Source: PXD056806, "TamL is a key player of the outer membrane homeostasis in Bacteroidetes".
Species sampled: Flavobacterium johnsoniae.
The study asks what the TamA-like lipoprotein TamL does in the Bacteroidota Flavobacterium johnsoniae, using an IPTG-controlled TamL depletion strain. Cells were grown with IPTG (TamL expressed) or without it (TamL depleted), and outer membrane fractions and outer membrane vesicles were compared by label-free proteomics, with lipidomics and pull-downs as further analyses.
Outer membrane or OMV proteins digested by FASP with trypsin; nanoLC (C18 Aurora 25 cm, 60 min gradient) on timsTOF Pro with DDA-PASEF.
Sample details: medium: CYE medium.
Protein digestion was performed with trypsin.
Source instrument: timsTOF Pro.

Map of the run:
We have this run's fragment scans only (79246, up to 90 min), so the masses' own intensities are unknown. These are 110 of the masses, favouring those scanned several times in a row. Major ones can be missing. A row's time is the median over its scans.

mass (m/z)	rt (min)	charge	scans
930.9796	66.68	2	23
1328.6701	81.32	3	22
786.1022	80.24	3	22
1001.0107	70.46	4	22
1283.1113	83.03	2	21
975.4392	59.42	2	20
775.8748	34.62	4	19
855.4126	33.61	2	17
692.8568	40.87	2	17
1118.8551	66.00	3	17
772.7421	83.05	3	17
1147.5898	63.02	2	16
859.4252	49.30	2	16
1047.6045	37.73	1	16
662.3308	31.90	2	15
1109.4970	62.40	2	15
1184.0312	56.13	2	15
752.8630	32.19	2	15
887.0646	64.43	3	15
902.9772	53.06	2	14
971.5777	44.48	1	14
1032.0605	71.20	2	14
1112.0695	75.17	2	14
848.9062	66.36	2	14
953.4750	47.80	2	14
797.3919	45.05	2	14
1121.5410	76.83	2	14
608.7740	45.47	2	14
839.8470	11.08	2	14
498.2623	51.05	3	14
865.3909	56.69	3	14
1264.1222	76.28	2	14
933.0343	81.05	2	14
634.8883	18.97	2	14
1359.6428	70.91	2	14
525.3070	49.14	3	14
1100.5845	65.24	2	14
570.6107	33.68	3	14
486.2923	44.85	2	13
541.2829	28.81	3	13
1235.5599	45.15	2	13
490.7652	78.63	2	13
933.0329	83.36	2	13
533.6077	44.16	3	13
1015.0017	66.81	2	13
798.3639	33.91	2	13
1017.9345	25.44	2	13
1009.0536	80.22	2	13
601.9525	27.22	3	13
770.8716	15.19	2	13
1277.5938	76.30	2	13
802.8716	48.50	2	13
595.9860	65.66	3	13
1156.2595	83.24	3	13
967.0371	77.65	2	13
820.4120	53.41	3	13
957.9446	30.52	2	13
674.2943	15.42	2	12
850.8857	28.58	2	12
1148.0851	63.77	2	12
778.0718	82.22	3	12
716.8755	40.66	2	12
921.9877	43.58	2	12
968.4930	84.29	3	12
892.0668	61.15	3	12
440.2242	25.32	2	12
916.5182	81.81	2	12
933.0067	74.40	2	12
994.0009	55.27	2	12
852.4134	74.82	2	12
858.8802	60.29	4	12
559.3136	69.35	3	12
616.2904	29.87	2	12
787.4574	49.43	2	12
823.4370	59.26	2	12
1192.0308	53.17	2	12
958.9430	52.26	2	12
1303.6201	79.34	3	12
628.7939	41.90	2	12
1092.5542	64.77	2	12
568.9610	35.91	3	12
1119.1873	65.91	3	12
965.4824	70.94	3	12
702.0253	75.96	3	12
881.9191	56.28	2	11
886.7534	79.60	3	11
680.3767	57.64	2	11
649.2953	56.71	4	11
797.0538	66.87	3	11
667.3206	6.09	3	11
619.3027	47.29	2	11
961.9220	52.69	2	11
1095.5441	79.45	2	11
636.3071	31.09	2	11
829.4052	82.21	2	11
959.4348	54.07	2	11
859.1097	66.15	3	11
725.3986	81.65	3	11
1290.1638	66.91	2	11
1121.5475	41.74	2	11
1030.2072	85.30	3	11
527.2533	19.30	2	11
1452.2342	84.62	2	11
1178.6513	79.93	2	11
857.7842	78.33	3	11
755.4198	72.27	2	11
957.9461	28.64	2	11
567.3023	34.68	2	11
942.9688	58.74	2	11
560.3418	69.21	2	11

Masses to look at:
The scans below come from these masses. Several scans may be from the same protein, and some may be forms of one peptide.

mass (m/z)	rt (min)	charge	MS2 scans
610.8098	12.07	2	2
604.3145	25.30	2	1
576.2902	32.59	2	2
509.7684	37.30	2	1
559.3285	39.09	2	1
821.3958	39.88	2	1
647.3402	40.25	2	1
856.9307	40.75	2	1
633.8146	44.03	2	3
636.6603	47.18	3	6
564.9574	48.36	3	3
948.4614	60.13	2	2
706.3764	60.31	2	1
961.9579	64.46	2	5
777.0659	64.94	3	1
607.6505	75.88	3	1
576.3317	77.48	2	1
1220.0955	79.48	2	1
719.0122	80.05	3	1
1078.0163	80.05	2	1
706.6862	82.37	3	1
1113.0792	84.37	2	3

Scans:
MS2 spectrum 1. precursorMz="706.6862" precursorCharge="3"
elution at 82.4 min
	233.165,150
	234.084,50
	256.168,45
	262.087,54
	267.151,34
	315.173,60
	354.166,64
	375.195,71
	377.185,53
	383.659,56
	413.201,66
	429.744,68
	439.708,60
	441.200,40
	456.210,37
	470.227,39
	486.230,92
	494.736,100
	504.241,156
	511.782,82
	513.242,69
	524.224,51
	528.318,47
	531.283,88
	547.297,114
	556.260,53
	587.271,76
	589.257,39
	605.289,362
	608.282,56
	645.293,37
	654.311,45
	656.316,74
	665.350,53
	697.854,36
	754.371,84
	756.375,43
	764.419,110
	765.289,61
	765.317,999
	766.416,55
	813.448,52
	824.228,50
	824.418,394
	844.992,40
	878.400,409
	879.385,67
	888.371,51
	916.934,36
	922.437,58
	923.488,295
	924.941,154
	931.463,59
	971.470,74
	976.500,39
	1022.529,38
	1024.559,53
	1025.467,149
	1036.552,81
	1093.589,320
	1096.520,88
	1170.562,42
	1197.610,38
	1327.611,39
Sequence: VGLPDDIGGVVAFLC(cam)TEEAR
Est. probability: 99%
Other candidates: -
Source protein: Short-chain dehydrogenase/reductase SDR (Fjoh_4280, A5FBX9)
Marked peaks: 256.168 internal GVV, 262.087 internal C(cam)T, 375.195 y3, 439.708 y7++, 441.200 internal LPDD, 486.230 y4-H2O, 504.241 y4, 513.242 y8++, 587.271 y5-H2O, 605.289 y5, 765.317 y6, 824.418 b9, 878.400 y7, 923.488 b10, 924.941 y17++, 1025.467 y8, 1093.589 b12, 1096.520 y9

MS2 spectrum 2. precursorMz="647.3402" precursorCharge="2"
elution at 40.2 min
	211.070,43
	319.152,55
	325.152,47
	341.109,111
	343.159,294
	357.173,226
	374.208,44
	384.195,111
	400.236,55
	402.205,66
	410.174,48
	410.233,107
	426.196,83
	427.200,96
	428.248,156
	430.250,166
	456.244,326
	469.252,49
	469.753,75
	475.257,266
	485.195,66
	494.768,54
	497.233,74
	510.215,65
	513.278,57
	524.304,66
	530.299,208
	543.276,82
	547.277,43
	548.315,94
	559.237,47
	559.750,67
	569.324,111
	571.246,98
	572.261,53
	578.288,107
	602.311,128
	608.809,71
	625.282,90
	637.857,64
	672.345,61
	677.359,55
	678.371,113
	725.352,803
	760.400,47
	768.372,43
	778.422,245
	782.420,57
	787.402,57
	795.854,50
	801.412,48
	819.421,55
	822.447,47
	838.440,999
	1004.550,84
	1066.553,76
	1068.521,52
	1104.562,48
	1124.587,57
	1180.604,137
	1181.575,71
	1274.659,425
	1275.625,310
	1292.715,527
Sequence: IGGEVISYTQAR
Est. probability: 99%
Other candidates: -
Source protein: SusC-like TonB-dependent receptor (Fjoh_2043, A5FI95)
Marked peaks: 343.159 internal GGEV, 357.173 b4, 374.208 y3, 428.248 a5, 456.244 b5, 469.252 y8++, 475.257 y4, 569.324 b6, 725.352 y6, 801.412 b8-H2O, 819.421 b8, 838.440 y7, 1066.553 y9, 1180.604 y11

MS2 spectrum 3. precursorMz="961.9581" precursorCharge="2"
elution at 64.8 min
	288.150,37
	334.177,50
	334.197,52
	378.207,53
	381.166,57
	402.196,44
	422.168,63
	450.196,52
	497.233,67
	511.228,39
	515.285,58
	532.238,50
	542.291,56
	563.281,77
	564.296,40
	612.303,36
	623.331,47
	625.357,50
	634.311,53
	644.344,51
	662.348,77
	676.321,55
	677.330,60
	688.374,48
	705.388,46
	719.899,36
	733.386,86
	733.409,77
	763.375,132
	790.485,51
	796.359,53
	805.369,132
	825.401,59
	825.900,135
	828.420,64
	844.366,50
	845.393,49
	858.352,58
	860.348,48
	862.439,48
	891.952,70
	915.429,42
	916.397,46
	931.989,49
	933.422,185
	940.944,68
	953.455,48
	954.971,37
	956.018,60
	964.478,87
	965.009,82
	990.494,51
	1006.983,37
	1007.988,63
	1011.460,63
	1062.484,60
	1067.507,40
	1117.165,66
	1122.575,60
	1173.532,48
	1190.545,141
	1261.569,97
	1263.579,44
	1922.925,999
Sequence: VSSQFLAEQQEDDIWK
Est. probability: 99%
Other candidates: -
Source protein: TonB-dependent receptor (Fjoh_4493, A5FBD0)
Marked peaks: 402.196 b4, 450.196 internal SSQF, 532.238 b5-NH3, 644.344 b6-H2O, 662.348 b6, 676.321 y5, 705.388 a7, 733.386 b7, 805.369 y6, 825.401 y13++, 845.393 b8-NH3, 862.439 b8, 915.429 y7-H2O, 916.397 y7-NH3, 933.422 y7, 953.455 precursor-NH3++, 990.494 b9, 1190.545 y9, 1261.569 y10

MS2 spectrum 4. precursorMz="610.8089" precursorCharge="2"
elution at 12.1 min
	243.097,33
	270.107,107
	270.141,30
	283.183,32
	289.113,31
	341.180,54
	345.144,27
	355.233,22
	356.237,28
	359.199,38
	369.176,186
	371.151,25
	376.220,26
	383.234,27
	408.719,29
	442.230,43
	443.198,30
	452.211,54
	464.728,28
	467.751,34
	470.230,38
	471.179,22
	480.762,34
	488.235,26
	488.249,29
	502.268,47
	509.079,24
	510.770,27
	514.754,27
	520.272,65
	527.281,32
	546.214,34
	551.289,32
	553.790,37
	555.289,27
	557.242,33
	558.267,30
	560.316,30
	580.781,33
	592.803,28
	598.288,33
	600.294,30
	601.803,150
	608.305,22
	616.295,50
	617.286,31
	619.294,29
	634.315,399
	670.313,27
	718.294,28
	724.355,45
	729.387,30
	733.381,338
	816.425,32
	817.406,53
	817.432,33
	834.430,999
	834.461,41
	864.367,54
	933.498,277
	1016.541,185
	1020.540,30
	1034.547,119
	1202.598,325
Sequence: DATVTVNGSTQK
Est. probability: 99%
Other candidates: -
Source protein: GspD-like type II secretion system secretin protein (Fjoh_0618, A5FMB4)
Marked peaks: 270.107 b3-H2O, 369.176 b4-H2O, 376.220 y3, 488.235 b5, 520.272 y5, 601.803 precursor-H2O++, 617.286 y6-NH3, 634.315 y6, 733.381 y7, 816.425 y8-H2O, 817.406 y8-NH3, 817.432 y8-H2O M+1, 834.430 y8, 933.498 y9, 1016.541 y10-H2O, 1034.547 y10

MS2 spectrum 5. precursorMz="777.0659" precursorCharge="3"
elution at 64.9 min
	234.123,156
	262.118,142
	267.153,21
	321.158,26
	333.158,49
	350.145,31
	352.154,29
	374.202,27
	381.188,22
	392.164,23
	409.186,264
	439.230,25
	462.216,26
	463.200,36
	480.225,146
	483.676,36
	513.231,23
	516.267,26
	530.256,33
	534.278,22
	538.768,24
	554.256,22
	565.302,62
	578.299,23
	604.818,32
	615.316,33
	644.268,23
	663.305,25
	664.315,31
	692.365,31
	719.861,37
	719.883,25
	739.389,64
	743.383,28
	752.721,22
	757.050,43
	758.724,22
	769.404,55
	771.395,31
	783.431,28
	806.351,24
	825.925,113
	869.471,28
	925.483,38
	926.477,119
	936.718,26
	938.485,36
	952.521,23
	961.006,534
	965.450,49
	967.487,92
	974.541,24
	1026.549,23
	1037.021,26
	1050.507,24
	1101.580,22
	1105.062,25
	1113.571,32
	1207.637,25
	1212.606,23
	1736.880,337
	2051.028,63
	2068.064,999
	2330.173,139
Sequence: NFFALSNVQTIQSTSTASEKR
Est. probability: 90%
Other candidates: -
Source protein: SusC-like TonB-dependent receptor (Fjoh_2043, A5FI95)
Marked peaks: 234.123 a2, 262.118 b2, 381.188 a3, 392.164 b3-NH3, 409.186 b3, 462.216 b4-H2O, 463.200 b4-NH3, 480.225 b4, 538.768 y10-H2O++, 771.395 precursor-NH3+++, 925.483 y17++, 961.006 y18++, 1207.637 y11, 1736.880 y16, 2051.028 y19-NH3, 2068.064 y19

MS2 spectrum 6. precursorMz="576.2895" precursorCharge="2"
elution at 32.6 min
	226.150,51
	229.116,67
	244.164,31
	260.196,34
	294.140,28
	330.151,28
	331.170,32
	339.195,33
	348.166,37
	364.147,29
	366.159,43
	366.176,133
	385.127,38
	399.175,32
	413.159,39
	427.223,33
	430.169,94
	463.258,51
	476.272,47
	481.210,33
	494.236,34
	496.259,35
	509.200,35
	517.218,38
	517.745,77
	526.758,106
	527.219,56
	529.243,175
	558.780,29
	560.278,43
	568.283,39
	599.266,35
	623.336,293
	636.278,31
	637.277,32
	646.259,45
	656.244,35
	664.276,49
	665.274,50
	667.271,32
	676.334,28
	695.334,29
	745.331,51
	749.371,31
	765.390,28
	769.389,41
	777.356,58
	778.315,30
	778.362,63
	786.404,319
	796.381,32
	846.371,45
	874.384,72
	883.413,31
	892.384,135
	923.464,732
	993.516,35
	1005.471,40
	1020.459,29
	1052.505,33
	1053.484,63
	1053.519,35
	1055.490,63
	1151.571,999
Sequence: VEHYFSELK
Est. probability: 99%
Other candidates: -
Source protein: Chloride channel protein, CIC family (SAMN05444388_11427, A0A1M5UKB4)
Marked peaks: 229.116 b2, 260.196 y2, 348.166 b3-H2O, 366.176 b3, 476.272 y4, 494.236 b8-H2O++, 517.745 y8-H2O++, 526.758 y8++, 529.243 b4, 623.336 y5, 745.331 b6-H2O, 769.389 y6-NH3, 786.404 y6, 874.384 b7-H2O, 892.384 b7, 923.464 y7, 1005.471 b8, 1052.505 y8, 1151.571 precursor

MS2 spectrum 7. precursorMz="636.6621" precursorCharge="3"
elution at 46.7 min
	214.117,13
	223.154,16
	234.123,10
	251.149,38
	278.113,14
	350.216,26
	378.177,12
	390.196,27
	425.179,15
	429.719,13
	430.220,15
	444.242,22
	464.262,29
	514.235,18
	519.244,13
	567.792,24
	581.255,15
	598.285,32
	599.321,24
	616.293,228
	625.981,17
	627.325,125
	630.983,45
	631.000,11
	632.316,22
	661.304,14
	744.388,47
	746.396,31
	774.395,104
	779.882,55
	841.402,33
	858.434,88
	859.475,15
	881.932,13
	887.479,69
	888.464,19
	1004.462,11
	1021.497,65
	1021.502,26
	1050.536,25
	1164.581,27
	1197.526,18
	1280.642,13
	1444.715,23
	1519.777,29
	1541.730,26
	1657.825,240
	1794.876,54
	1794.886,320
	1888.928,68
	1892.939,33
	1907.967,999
Sequence: LHVNYFLYNKPENEK
Est. probability: 99%
Other candidates: -
Source protein: GspD-like type II secretion system secretin protein (Fjoh_0618, A5FMB4)
Marked peaks: 214.117 internal VN, 223.154 a2, 251.149 b2, 278.113 internal NY, 350.216 b3, 390.196 y3, 425.179 internal NYF, 429.719 y7++, 444.242 b7++, 464.262 b4, 519.244 y4, 567.792 y9++, 598.285 y5-H2O, 616.293 y5, 627.325 b5, 630.983 precursor-NH3+++, 632.316 y10-H2O++, 744.388 y6, 746.396 a6, 774.395 b6, 779.882 y12++, 841.402 y7-NH3, 858.434 y7, 887.479 b7, 1004.462 y8-NH3, 1021.497 y8, 1050.536 b8, 1164.581 b9, 1444.715 y11, 1541.730 y12-NH3, 1657.825 y13, 1794.886 y14, 1907.967 precursor

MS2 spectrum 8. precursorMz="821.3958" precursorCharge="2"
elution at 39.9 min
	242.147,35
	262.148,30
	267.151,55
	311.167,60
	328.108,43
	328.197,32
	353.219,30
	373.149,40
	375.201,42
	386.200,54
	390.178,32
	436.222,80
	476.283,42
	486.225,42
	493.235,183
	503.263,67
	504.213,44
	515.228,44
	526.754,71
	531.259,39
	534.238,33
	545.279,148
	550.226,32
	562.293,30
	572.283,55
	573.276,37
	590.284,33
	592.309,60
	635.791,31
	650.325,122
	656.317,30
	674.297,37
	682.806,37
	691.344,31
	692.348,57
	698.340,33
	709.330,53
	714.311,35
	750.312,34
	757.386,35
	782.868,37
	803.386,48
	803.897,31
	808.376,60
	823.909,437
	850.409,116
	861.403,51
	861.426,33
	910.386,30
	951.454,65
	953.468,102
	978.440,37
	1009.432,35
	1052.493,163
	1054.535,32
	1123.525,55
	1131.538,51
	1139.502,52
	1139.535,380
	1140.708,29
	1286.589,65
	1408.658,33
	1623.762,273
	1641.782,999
Sequence: AGLNFSTTSNGVGSSSR
Est. probability: 99%
Other candidates: -
Source protein: SusC-like TonB-dependent receptor (Fjoh_2043, A5FI95)
Marked peaks: 242.147 b3, 262.148 y2, 375.201 internal LNF, 436.222 y4, 493.235 y5, 503.263 b5, 526.754 y11++, 572.283 b6-H2O, 573.276 b6-NH3, 590.284 b6, 592.309 y6, 691.344 b7, 850.409 y9, 861.403 b9-H2O, 951.454 y10, 1052.493 y11, 1131.538 b12-H2O, 1139.535 y12, 1286.589 y13, 1641.782 precursor

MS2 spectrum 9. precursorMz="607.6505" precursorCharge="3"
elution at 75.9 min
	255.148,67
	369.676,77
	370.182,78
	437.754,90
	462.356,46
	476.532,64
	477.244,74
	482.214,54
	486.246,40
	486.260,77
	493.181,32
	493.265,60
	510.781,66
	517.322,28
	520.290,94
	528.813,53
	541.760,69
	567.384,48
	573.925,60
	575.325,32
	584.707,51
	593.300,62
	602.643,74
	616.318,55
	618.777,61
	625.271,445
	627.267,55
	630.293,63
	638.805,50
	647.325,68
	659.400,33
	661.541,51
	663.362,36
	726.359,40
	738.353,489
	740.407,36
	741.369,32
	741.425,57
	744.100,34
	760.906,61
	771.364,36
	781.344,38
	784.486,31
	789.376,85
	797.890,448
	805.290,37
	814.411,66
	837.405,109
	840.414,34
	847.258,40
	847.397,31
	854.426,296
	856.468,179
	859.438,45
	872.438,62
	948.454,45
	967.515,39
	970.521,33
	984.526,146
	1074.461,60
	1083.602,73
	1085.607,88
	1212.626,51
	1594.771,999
Sequence: ILNRPFDQVIEMMSK
Est. probability: 99%
Other candidates: -
Source protein: GspD-like type II secretion system secretin protein (Fjoh_0618, A5FMB4)
Marked peaks: 369.676 y6++, 625.271 y5, 663.362 b11++, 738.353 y6, 789.376 y13-NH3++, 797.890 y13++, 854.426 y14++, 856.468 b7, 948.454 y8-NH3, 967.515 b8-NH3, 984.526 b8, 1083.602 b9, 1594.771 y13

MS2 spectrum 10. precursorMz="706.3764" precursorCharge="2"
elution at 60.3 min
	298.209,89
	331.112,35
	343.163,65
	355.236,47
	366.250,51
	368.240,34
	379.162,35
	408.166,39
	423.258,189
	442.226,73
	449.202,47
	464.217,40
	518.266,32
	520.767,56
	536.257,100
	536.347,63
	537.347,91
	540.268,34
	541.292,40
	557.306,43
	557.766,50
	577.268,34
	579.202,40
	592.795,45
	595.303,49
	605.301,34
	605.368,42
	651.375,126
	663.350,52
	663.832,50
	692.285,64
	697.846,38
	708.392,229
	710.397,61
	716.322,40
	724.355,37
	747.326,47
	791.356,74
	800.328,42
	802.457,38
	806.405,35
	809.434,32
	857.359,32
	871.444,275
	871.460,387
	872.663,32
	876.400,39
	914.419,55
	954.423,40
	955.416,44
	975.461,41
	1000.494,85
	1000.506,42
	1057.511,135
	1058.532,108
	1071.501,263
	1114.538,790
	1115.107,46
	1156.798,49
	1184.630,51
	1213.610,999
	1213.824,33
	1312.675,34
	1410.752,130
Sequence: VVVGGEYGDLYIK
Est. probability: 99%
Other candidates: -
Source protein: SusC-like TonB-dependent receptor (Fjoh_2043, A5FI95)
Marked peaks: 298.209 b3, 343.163 internal VGGE, 355.236 b4, 423.258 y3, 449.202 internal YGDL, 536.347 y4, 541.292 b6, 557.766 y10++, 651.375 y5, 708.392 y6, 871.460 y7, 876.400 b9, 1000.494 y8, 1057.511 y9, 1114.538 y10, 1213.610 y11, 1312.675 y12

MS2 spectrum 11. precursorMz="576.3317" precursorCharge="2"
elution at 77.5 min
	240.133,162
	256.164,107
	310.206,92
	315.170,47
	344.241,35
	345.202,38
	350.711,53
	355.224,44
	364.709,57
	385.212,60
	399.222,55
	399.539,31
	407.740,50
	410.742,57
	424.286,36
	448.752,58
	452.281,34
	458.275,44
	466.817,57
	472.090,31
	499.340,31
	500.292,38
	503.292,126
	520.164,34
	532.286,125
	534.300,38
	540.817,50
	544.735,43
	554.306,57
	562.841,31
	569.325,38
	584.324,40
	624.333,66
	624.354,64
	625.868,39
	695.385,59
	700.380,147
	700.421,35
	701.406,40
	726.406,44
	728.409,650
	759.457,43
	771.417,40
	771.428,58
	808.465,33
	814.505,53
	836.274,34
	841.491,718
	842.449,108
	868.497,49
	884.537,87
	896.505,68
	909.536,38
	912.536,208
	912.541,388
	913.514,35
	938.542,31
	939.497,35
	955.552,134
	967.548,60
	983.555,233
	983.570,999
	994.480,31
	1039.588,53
Sequence: unidentified

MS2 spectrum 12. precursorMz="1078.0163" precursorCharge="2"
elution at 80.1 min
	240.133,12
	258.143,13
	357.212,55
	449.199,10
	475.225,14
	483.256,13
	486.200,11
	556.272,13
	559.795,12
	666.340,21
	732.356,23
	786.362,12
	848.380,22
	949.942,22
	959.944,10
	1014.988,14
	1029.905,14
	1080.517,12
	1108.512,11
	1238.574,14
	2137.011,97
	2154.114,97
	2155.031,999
Sequence: EKVPYDSVEFIYEDFFK
Est. probability: 90%
Other candidates: -
Source protein: RagB/SusD domain protein (Fjoh_2044, A5FI96)
Marked peaks: 240.133 b2-H2O, 258.143 b2, 357.212 b3, 556.272 y4, 732.356 b6, 848.380 y6, 2155.031 precursor

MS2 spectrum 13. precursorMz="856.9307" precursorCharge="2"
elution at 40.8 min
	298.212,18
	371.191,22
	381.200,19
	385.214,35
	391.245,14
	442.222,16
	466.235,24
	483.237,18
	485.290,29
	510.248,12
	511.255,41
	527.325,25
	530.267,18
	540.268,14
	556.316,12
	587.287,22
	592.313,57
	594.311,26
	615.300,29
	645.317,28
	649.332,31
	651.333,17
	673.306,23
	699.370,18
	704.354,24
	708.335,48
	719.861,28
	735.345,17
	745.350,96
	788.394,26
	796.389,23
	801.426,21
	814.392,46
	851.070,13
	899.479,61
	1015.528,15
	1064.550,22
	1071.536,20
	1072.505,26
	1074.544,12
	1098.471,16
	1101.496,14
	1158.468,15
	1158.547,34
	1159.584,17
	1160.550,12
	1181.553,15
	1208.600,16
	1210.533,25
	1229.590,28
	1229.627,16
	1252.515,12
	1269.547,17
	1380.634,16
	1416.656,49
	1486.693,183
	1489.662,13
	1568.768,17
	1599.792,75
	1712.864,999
Sequence: unknown

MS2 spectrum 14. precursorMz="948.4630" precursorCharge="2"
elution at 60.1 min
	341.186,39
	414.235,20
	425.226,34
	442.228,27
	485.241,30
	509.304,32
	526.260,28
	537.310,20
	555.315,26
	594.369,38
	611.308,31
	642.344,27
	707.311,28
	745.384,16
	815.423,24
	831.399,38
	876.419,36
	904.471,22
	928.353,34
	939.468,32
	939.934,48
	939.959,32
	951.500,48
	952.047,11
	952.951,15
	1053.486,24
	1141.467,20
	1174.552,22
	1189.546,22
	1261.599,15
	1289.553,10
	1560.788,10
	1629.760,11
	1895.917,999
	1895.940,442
Sequence: TPAATISSNDSMEIVMTK
Est. probability: 90%
Other candidates: -
Source protein: Chloride channel protein, CIC family (SAMN05444388_11427, A0A1M5UKB4)
Marked peaks: 341.186 b4, 414.235 a5, 442.228 b5, 537.310 b6-H2O, 555.315 b6, 642.344 b7, 939.468 precursor-H2O++, 939.934 precursor-NH3++, 1053.486 y9

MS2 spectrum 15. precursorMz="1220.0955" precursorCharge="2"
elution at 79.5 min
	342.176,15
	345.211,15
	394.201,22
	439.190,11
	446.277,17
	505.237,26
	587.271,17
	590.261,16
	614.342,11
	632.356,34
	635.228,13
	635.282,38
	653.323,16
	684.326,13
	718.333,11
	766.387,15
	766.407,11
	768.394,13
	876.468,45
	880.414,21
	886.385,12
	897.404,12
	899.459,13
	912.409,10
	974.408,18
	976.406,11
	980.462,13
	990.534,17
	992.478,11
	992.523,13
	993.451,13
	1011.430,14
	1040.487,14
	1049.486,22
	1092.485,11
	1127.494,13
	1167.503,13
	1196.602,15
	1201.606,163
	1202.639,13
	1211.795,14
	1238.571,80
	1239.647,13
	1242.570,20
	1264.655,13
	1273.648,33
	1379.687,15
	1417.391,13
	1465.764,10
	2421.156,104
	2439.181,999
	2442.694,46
Sequence: QVNYFLDETGAPGGNPFWSALR
Est. probability: 90%
Other candidates: -
Source protein: SusC-like TonB-dependent receptor (Fjoh_2043, A5FI95)
Marked peaks: 342.176 b3, 446.277 y4, 505.237 b4, 614.342 y5-H2O, 632.356 y5, 635.282 b5-NH3, 876.468 y7, 880.414 b7, 990.534 y8, 1040.487 y19-H2O++, 1049.486 y19++, 1092.485 b9-H2O, 1201.606 y11, 1238.571 b11

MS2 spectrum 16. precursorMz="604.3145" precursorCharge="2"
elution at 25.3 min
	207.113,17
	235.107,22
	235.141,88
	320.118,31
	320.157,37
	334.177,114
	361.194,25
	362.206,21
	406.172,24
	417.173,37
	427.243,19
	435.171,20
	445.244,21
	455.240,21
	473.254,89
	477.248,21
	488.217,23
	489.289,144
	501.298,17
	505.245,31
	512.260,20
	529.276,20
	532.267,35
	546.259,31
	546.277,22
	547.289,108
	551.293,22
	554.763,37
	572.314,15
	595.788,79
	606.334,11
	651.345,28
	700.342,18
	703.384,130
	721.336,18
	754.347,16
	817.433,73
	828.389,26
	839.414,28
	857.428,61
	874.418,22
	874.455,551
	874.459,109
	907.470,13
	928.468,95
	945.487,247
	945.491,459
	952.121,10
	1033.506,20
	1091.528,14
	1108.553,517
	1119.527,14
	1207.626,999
Sequence: VYAGNVDKWR
Est. probability: 99%
Other candidates: -
Source protein: RagB/SusD domain protein (Fjoh_2044, A5FI96)
Marked peaks: 207.113 internal YA-CO, 235.107 internal YA, 235.141 a2, 334.177 b3, 361.194 y2, 406.172 internal YAGN, 473.254 y8++, 477.248 a5, 488.217 b5-NH3, 489.289 y3, 505.245 b5, 529.276 internal VDKW, 546.259 y9-NH3++, 703.384 y5, 817.433 y6, 857.428 y7-NH3, 874.455 y7, 928.468 y8-NH3, 945.491 y8, 1033.506 b9, 1091.528 y9-NH3, 1108.553 y9, 1207.626 precursor

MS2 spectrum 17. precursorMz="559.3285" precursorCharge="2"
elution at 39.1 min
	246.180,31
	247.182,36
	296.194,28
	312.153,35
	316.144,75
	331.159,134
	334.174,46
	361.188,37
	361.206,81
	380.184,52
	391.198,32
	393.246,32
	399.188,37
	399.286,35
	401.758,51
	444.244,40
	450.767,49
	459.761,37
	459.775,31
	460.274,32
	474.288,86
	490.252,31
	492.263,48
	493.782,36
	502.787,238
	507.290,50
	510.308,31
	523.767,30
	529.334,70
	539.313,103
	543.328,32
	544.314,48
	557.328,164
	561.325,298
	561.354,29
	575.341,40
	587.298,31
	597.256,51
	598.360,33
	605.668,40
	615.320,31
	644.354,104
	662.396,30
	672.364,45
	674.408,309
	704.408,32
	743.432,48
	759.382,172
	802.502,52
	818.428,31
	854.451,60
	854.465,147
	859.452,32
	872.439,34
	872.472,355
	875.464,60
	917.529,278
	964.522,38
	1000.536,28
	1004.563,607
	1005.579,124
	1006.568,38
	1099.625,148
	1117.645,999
Sequence: ISDKLSLDVK
Est. probability: 99%
Other candidates: -
Source protein: SusC-like TonB-dependent receptor (Fjoh_2043, A5FI95)
Marked peaks: 246.180 y2, 331.159 internal SDK, 361.206 y3, 393.246 y7-NH3++, 401.758 y7++, 444.244 b4, 474.288 y4, 493.782 y9-H2O++, 502.787 y9++, 529.334 a5, 539.313 b5-H2O, 557.328 b5, 561.325 y5, 644.354 b6, 674.408 y6, 802.502 y7, 854.465 b8-H2O, 872.472 b8, 917.529 y8, 1004.563 y9, 1117.645 precursor

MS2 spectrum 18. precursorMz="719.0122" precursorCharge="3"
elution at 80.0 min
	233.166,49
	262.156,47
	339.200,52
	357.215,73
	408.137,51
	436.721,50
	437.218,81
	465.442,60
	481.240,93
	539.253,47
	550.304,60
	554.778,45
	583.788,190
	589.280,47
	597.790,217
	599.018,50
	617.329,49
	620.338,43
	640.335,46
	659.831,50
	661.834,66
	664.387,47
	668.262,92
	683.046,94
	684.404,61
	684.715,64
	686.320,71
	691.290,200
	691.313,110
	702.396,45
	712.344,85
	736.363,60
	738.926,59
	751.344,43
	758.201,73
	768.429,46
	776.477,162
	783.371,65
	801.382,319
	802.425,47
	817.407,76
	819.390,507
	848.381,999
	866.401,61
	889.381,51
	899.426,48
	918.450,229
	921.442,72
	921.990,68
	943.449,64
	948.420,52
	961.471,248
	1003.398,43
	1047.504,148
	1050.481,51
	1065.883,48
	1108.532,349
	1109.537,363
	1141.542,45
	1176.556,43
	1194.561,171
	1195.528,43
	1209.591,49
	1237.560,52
Sequence: EKVPYDSVEFIYEDFFK
Est. probability: 99%
Other candidates: -
Source protein: RagB/SusD domain protein (Fjoh_2044, A5FI96)
Marked peaks: 339.200 b3-H2O, 357.215 b3, 481.240 y7++, 539.253 y4-NH3, 554.778 y8++, 589.280 b10-NH3++, 597.790 b10++, 617.329 b5, 659.831 y10-H2O++, 691.290 internal PYDSVE, 712.344 y11++, 801.382 b7-H2O, 819.390 b7, 848.381 y6, 918.450 b8, 943.449 y7-H2O, 961.471 y7, 1047.504 b9, 1108.532 y8, 1109.537 y8 M+1, 1176.556 b10-H2O, 1194.561 b10, 1237.560 y9

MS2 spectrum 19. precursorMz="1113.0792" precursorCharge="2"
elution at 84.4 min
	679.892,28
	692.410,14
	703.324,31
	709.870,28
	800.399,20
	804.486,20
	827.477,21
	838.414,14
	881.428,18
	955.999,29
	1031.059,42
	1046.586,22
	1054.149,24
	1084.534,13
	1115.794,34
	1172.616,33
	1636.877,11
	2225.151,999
Sequence: TTLSADNITFDELLFHIFK
Est. probability: 60%
Other candidates: -
Source protein: GspD-like type II secretion system secretin protein (Fjoh_0618, A5FMB4), if the peptide is right
Marked peaks: 703.324 b7, 804.486 y6, 1046.586 y8, 1636.877 y13, 2225.151 precursor

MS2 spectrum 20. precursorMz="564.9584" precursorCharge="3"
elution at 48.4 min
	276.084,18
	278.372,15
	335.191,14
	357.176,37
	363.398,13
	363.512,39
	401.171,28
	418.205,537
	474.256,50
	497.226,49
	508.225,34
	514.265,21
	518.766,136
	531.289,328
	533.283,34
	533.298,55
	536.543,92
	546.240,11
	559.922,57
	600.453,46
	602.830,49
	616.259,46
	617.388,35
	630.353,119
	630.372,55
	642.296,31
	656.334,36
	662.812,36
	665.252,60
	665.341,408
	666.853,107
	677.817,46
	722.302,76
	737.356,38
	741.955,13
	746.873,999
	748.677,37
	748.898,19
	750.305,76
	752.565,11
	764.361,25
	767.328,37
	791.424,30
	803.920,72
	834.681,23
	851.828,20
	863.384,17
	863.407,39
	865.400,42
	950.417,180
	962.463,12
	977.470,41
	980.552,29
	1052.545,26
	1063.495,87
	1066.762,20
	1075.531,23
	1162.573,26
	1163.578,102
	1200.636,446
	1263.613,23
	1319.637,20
Sequence: SIYEGRDELVLGEGR
Est. probability: 99%
Other candidates: -
Source protein: SusC-like TonB-dependent receptor (Fjoh_2043, A5FI95)
Marked peaks: 357.176 internal LGEG, 418.205 y4, 514.265 y5-NH3, 531.289 y5, 630.353 y6, 656.334 y12-H2O++, 665.341 y12++, 666.853 b12++, 746.873 y13++, 950.417 b8, 1063.495 b9, 1162.573 b10, 1200.636 y11

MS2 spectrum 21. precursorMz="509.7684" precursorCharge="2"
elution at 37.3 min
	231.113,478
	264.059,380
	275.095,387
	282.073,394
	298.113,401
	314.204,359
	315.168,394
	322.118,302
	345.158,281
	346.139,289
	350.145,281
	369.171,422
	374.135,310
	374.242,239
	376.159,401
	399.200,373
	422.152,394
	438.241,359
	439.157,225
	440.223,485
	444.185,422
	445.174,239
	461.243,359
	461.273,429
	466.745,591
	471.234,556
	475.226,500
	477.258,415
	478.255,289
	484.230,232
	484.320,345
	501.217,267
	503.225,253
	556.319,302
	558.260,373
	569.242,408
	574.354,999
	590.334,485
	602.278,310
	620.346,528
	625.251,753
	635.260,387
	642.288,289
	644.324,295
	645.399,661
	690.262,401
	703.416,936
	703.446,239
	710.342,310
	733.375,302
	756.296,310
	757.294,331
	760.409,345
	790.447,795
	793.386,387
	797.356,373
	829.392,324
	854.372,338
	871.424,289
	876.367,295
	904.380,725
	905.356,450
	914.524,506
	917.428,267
Sequence: (pyro)-QFDALSVQK
Est. probability: 90%
Other candidates: -
Source protein: GspD-like type II secretion system secretin protein (Fjoh_0618, A5FMB4)
Marked peaks: 231.113 a2, 346.139 a3, 374.135 b3, 374.242 y3, 445.174 b4, 461.273 y4, 558.260 b5, 574.354 y5, 645.399 y6, 760.409 y7

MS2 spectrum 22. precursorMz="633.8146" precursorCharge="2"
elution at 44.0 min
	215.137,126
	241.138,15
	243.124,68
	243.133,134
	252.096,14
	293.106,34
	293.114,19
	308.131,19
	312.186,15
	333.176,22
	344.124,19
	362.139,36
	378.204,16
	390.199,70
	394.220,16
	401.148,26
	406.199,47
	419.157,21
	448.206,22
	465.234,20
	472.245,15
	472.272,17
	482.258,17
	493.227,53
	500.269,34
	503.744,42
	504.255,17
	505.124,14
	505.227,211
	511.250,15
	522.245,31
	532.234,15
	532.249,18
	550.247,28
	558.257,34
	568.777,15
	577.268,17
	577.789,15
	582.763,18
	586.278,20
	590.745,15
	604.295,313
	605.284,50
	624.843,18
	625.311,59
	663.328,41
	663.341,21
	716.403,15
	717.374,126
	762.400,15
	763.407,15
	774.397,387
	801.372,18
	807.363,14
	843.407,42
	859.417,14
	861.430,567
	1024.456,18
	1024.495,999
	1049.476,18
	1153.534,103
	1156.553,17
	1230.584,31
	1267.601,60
Sequence: LEYSGLVDGDAK
Est. probability: 99%
Other candidates: -
Source protein: Outer membrane protein beta-barrel domain-containing protein (Fjoh_2314, A5FHH3)
Marked peaks: 215.137 a2, 243.133 b2, 293.114 internal EY, 333.176 y3, 378.204 a3, 390.199 y4, 406.199 b3, 465.234 a4, 493.227 b4, 503.744 y10-H2O++, 505.227 y5, 532.234 b5-H2O, 550.247 b5, 577.268 y11++, 586.278 y6-H2O, 604.295 y6, 663.341 b6, 717.374 y7, 762.400 b7, 774.397 y8, 843.407 y9-H2O, 859.417 b8-H2O, 861.430 y9, 1024.495 y10, 1049.476 b10, 1153.534 y11

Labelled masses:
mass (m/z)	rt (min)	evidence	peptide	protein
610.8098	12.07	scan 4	DATVTVNGSTQK	GspD-like type II secretion system secretin protein (A5FMB4)
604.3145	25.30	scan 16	VYAGNVDKWR	RagB/SusD domain protein (A5FI96)
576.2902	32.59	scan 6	VEHYFSELK	Chloride channel protein, CIC family (A0A1M5UKB4)
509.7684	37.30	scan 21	(pyro)-QFDALSVQK	GspD-like type II secretion system secretin protein (A5FMB4)
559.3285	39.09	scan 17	ISDKLSLDVK	SusC-like TonB-dependent receptor (A5FI95)
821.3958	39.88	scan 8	AGLNFSTTSNGVGSSSR	SusC-like TonB-dependent receptor (A5FI95)
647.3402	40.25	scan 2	IGGEVISYTQAR	SusC-like TonB-dependent receptor (A5FI95)
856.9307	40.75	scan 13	unlabelled	-
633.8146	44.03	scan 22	LEYSGLVDGDAK	Outer membrane protein beta-barrel domain-containing protein (A5FHH3)
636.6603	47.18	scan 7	LHVNYFLYNKPENEK	GspD-like type II secretion system secretin protein (A5FMB4)
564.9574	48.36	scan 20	SIYEGRDELVLGEGR	SusC-like TonB-dependent receptor (A5FI95)
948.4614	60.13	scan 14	TPAATISSNDSMEIVMTK	Chloride channel protein, CIC family (A0A1M5UKB4)
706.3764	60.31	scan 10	VVVGGEYGDLYIK	SusC-like TonB-dependent receptor (A5FI95)
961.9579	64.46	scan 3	VSSQFLAEQQEDDIWK	TonB-dependent receptor (A5FBD0)
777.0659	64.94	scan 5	NFFALSNVQTIQSTSTASEKR	SusC-like TonB-dependent receptor (A5FI95)
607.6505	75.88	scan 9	ILNRPFDQVIEMMSK	GspD-like type II secretion system secretin protein (A5FMB4)
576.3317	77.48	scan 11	unlabelled	-
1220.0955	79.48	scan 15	QVNYFLDETGAPGGNPFWSALR	SusC-like TonB-dependent receptor (A5FI95)
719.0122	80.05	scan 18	EKVPYDSVEFIYEDFFK	RagB/SusD domain protein (A5FI96)
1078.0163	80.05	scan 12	EKVPYDSVEFIYEDFFK	RagB/SusD domain protein (A5FI96)
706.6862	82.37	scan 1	VGLPDDIGGVVAFLC(cam)TEEAR	Short-chain dehydrogenase/reductase SDR (A5FBX9)
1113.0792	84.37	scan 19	TTLSADNITFDELLFHIFK (uncertain)	GspD-like type II secretion system secretin protein (A5FMB4), if the peptide is right

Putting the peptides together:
- Scans 2, 5, 8, 10, 15, 17 and 20: 7 peptides of SusC-like TonB-dependent receptor (Fjoh_2043, A5FI95). These scans cover residues 149-165, 385-394, 442-463, 573-593, 787-801, 807-819 and 877-888 of its 1028 residues.
- Scans 4, 7, 9 and 21: 4 peptides of GspD-like type II secretion system secretin protein (Fjoh_0618, A5FMB4). These scans cover residues 30-38, 179-193, 214-225 and 269-283 of its 634 residues. Scan 19 may belong here too.
- Scans 6 and 14: 2 peptides of Chloride channel protein, CIC family (SAMN05444388_11427, A0A1M5UKB4). These scans cover residues 259-267 and 537-554 of its 594 residues.
- Scans 12, 16 and 18: 2 peptides of RagB/SusD domain protein (Fjoh_2044, A5FI96). These scans cover residues 166-182 and 208-217 of its 532 residues.